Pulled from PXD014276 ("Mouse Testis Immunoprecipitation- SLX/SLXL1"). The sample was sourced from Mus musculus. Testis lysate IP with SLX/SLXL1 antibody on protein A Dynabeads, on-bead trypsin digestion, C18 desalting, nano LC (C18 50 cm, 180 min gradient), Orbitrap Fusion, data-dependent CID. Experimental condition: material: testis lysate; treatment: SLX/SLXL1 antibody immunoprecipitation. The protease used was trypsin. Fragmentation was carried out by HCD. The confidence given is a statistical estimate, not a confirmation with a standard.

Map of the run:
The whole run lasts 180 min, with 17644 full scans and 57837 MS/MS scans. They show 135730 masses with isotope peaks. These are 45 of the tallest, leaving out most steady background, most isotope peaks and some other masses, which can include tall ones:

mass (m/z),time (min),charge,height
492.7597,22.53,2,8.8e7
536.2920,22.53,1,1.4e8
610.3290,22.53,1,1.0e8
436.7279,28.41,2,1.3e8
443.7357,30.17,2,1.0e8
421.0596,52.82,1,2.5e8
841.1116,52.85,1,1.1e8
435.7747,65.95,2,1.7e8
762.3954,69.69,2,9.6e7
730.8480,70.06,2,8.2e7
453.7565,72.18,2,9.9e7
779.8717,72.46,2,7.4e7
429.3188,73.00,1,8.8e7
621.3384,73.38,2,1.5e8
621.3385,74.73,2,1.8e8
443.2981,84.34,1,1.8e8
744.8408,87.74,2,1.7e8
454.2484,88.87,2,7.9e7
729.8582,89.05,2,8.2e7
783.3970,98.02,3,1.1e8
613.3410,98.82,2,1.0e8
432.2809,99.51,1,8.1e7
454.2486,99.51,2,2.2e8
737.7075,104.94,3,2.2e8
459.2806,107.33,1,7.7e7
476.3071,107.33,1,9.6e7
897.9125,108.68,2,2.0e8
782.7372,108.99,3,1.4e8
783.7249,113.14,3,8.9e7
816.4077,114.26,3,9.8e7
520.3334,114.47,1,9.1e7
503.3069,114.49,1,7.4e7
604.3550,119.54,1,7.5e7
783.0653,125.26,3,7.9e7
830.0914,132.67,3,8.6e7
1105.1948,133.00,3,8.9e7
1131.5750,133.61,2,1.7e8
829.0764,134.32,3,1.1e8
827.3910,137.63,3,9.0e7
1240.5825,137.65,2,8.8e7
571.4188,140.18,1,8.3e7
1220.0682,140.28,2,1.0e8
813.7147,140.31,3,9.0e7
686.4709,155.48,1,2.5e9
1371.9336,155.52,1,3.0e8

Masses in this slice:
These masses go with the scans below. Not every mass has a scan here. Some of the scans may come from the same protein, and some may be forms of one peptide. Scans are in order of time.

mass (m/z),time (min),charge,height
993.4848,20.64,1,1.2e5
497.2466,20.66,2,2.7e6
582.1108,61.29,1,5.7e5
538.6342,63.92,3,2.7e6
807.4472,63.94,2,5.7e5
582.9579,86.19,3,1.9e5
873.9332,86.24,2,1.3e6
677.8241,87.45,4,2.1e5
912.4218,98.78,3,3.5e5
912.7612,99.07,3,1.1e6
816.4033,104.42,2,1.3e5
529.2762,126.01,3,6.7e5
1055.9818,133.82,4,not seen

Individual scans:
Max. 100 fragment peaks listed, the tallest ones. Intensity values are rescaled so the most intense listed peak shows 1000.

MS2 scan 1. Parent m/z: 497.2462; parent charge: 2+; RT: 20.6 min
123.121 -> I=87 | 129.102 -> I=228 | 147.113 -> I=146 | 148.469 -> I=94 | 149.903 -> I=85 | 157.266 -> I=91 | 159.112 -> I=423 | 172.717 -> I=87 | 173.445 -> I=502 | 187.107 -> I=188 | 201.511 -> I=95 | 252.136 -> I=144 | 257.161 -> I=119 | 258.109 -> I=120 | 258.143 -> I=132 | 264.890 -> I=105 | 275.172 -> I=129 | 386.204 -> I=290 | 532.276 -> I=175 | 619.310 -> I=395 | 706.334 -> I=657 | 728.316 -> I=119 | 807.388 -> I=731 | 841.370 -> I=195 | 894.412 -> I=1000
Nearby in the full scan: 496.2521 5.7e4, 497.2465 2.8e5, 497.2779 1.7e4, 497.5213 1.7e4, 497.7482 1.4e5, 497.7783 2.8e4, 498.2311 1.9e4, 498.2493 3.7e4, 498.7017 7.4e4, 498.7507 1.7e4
Suggested sequence: VSTSSQEQK
Confidence in the match: secure
Protein: Zinc finger CCCH domain-containing protein 14 (Zc3h14, Q8BJ05)
Annotation: 147.113 y1, 275.172 y2, 532.276 y4, 619.310 y5, 706.334 y6, 807.388 y7, 894.412 y8, 187.107 b2, 129.102 y1-H2O, 257.161 y2-H2O, 258.143 y2-NH3, 386.204 y3-H2O, 159.112 a2, 258.109 QE internal

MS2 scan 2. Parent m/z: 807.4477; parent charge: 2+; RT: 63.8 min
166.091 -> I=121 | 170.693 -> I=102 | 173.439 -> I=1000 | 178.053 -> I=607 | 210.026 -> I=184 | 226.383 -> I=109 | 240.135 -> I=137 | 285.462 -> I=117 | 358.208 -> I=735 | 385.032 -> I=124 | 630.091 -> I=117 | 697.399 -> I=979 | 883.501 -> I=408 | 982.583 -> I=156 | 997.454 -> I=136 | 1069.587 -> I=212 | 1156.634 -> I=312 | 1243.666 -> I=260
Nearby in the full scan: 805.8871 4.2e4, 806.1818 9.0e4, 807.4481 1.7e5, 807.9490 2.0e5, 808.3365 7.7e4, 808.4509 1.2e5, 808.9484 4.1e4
Suggested sequence: IGSLSSSVSVPAKPER
Confidence in the match: probable
Protein: Zinc finger CCCH domain-containing protein 14 (Zc3h14, Q8BJ05)
Annotation: 697.399 y6, 883.501 y8, 1156.634 y11, 1243.666 y12, 240.135 b3-H2O

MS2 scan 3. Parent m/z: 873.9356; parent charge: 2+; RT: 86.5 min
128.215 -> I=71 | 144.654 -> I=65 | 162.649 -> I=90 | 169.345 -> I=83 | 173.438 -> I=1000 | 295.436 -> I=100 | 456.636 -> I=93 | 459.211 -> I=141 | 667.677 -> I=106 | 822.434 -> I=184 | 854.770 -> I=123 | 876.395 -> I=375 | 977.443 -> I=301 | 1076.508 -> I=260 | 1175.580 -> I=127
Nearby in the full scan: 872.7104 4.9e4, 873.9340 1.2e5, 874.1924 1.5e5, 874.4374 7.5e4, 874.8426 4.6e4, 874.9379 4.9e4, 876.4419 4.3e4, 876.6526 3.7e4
Suggested sequence: LSEEIVVTPNQDSGMK
Confidence in the match: probable
Protein: Zinc finger CCCH domain-containing protein 14 (Zc3h14, Q8BJ05)
Annotation: 876.395 y8, 977.443 y9, 1076.508 y10, 1175.580 y11, 459.211 b4

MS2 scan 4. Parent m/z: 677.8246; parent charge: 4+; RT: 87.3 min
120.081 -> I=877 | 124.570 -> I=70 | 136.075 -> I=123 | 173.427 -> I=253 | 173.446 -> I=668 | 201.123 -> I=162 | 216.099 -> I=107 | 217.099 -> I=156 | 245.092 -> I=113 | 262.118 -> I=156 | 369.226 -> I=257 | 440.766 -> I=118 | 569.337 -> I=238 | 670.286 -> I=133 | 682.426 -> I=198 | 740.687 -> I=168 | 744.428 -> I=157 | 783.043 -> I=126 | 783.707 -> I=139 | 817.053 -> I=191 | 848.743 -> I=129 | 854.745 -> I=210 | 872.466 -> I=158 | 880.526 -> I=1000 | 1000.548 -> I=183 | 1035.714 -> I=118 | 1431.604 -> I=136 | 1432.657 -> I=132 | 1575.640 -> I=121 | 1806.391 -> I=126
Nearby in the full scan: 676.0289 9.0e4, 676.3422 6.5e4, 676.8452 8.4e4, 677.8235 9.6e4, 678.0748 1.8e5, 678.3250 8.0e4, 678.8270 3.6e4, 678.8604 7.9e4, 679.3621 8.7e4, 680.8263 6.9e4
Suggested sequence: FNTQC(cam)TRPDC(cam)TFYHPTITVPPR
Confidence in the match: uncertain
Protein: Zinc finger CCCH domain-containing protein 14 (Zc3h14, Q8BJ05), if the peptide is right
Annotation: 369.226 y3, 569.337 y5, 682.426 y6, 880.526 y8, 440.766 y8++, 262.118 b2, 1000.548 y9-NH3, 245.092 b2-NH3, 201.123 TV internal, 216.099 NT internal, 120.081 immonium F, 136.075 immonium Y

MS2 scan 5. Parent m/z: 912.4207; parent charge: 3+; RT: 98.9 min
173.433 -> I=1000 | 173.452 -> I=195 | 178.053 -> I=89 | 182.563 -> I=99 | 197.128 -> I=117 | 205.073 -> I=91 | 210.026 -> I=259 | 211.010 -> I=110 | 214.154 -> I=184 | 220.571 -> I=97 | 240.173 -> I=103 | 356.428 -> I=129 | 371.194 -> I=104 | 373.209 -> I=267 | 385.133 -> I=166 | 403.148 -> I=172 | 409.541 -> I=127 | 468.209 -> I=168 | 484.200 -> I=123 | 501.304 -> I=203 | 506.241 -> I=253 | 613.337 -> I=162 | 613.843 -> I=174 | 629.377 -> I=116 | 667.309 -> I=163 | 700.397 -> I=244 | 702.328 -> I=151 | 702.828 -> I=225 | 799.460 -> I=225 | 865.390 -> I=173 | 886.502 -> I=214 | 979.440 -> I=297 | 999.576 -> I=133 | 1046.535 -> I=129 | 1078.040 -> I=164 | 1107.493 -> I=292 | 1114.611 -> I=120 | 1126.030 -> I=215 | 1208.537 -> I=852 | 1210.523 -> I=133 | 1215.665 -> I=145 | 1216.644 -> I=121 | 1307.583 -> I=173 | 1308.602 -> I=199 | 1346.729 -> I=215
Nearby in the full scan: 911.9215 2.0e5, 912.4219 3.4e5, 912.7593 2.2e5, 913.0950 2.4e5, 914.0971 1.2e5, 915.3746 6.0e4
Suggested sequence: (pyro)-QLEDPDGSFSNAEM(ox)TDLSVAQKPEK
Confidence in the match: probable
Protein: Zinc finger CCCH domain-containing protein 14 (Zc3h14, Q8BJ05)
Annotation: 373.209 y3, 501.304 y4, 700.397 y6, 799.460 y7, 886.502 y8, 999.576 y9, 1114.611 y10, 1215.665 y11, 197.128 a2

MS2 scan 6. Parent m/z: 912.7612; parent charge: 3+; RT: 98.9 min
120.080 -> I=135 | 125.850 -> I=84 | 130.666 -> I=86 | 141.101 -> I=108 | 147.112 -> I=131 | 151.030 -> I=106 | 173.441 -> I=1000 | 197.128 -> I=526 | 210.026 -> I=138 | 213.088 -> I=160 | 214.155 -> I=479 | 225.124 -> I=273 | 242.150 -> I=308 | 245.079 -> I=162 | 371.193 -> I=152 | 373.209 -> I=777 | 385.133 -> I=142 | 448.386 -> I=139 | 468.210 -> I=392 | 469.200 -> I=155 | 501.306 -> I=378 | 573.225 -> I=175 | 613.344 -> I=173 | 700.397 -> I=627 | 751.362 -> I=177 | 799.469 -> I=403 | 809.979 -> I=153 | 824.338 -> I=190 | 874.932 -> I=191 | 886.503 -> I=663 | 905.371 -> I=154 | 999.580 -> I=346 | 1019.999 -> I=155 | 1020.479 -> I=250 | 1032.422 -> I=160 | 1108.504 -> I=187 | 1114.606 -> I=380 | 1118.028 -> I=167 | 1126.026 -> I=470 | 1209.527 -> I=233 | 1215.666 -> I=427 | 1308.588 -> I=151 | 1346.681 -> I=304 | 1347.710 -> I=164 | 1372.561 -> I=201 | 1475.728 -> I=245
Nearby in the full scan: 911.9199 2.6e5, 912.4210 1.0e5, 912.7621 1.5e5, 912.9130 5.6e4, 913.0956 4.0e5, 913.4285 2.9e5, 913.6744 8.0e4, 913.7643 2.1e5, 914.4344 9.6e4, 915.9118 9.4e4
Against scan 5, the neutral mass is about 1.02 Da heavier. Shared peaks include scan 5's y3, y4, y6, y7, y8, y9, y10 and y11.
Suggested sequence: QLEDPDGSFSNAEMTDLSVAQKPEK
Confidence in the match: secure
Protein: Zinc finger CCCH domain-containing protein 14 (Zc3h14, Q8BJ05)
Annotation: 147.112 y1, 373.209 y3, 501.306 y4, 700.397 y6, 799.469 y7, 886.503 y8, 999.580 y9, 1114.606 y10, 1215.666 y11, 1346.681 y12, 1475.728 y13, 1019.999 y19++, 1126.026 y21++, 242.150 b2, 371.193 b3, 225.124 b2-NH3, 468.210 b4-H2O, 469.200 b4-NH3, 824.338 b8-H2O, 1372.561 b13-H2O, 214.155 a2, 213.088 DP internal, 245.079 ED internal, 385.133 DPDG internal, 120.080 immonium F

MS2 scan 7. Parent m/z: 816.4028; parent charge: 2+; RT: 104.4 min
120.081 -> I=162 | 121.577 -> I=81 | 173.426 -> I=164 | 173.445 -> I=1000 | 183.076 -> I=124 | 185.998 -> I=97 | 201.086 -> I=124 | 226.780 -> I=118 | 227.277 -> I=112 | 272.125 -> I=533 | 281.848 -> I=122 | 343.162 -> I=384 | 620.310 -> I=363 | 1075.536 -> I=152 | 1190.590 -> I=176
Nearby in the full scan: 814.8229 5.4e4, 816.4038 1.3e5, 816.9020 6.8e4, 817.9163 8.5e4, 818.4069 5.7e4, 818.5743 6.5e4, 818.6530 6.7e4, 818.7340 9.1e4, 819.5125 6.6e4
Suggested sequence: (ac)-SAAAVDPVSATPMTGSK
Confidence in the match: probable
Protein: Pre-mRNA-splicing factor SLU7 (Slu7, Q8BHJ9)
Annotation: 620.310 y6, 1075.536 y11, 1190.590 y12, 201.086 b2, 272.125 b3, 343.162 b4, 183.076 b2-H2O

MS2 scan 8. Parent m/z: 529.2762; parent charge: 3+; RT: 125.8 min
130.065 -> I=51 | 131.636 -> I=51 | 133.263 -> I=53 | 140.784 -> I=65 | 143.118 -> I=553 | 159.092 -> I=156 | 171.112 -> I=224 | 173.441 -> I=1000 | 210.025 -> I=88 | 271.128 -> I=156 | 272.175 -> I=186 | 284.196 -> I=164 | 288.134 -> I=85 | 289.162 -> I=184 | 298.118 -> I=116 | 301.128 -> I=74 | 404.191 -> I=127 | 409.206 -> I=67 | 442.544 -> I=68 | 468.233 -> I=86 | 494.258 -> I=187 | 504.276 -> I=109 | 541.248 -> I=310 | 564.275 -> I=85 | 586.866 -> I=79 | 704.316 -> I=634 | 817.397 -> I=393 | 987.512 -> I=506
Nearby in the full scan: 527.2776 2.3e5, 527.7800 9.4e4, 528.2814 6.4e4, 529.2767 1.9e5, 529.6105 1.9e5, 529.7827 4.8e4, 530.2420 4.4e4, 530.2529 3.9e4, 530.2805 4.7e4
Suggested sequence: DLADIAAFFRSGFR
Confidence in the match: uncertain
Protein: Triple functional domain protein (Trio, Q0KL02), if the peptide is right
Annotation: 987.512 y8, 494.258 y8++, 817.397 b8

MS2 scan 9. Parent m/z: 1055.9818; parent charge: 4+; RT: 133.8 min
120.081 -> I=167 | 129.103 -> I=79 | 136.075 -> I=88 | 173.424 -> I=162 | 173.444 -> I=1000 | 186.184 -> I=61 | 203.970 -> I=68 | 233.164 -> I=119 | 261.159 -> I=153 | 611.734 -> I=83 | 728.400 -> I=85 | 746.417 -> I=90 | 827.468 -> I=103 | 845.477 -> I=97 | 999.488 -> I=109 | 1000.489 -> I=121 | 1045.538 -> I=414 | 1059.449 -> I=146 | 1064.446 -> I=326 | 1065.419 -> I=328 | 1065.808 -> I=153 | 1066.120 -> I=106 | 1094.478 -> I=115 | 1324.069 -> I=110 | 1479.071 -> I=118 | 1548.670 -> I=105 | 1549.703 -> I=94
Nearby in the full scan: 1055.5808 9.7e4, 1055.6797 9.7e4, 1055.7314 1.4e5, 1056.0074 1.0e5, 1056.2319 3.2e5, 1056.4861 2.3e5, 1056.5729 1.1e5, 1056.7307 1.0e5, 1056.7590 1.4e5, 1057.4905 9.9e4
Suggested sequence: FIVTLDGVPSPPGYMSDQEEEMC(cam)FEGMKPVNQTSASNK as its M+1 isotope
Confidence in the match: uncertain
Protein: Zinc finger CCCH domain-containing protein 14 (Zc3h14, Q8BJ05), if the peptide is right
Annotation: 1045.538 y10, 1064.446 y28+++, 261.159 b2, 746.417 b7, 845.477 b8, 129.103 y1-H2O, 728.400 b7-H2O, 827.468 b8-H2O, 233.164 a2, 120.081 immonium F, 136.075 immonium Y

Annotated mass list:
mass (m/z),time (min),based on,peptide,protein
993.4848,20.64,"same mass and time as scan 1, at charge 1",VSTSSQEQK,Zc3h14
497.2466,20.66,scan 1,VSTSSQEQK,Zc3h14
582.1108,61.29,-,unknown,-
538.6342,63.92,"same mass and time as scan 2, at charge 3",IGSLSSSVSVPAKPER,Zc3h14
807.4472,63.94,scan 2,IGSLSSSVSVPAKPER,Zc3h14
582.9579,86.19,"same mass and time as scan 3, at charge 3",LSEEIVVTPNQDSGMK,Zc3h14
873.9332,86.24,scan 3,LSEEIVVTPNQDSGMK,Zc3h14
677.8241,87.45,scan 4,FNTQC(cam)TRPDC(cam)TFYHPTITVPPR (uncertain),"Zc3h14, if the peptide is right"
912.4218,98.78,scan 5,(pyro)-QLEDPDGSFSNAEM(ox)TDLSVAQKPEK,Zc3h14
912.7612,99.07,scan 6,QLEDPDGSFSNAEMTDLSVAQKPEK,Zc3h14
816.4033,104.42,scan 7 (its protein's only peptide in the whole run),(ac)-SAAAVDPVSATPMTGSK,Slu7 (rests on one peptide)
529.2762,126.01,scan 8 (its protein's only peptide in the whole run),DLADIAAFFRSGFR (uncertain),"Trio, if the peptide is right (rests on one peptide)"
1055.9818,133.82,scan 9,FIVTLDGVPSPPGYMSDQEEEMC(cam)FEGMKPVNQTSASNK as its M+1 isotope (uncertain),"Zc3h14, if the peptide is right"

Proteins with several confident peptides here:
- Scans 1, 2, 3, 5 and 6: 4 peptides of Zinc finger CCCH domain-containing protein 14 (Zc3h14, Q8BJ05). These scans cover residues 131-139, 325-340, 474-489 and 572-596 of its 735 residues. Scans 4 and 9 may belong here too.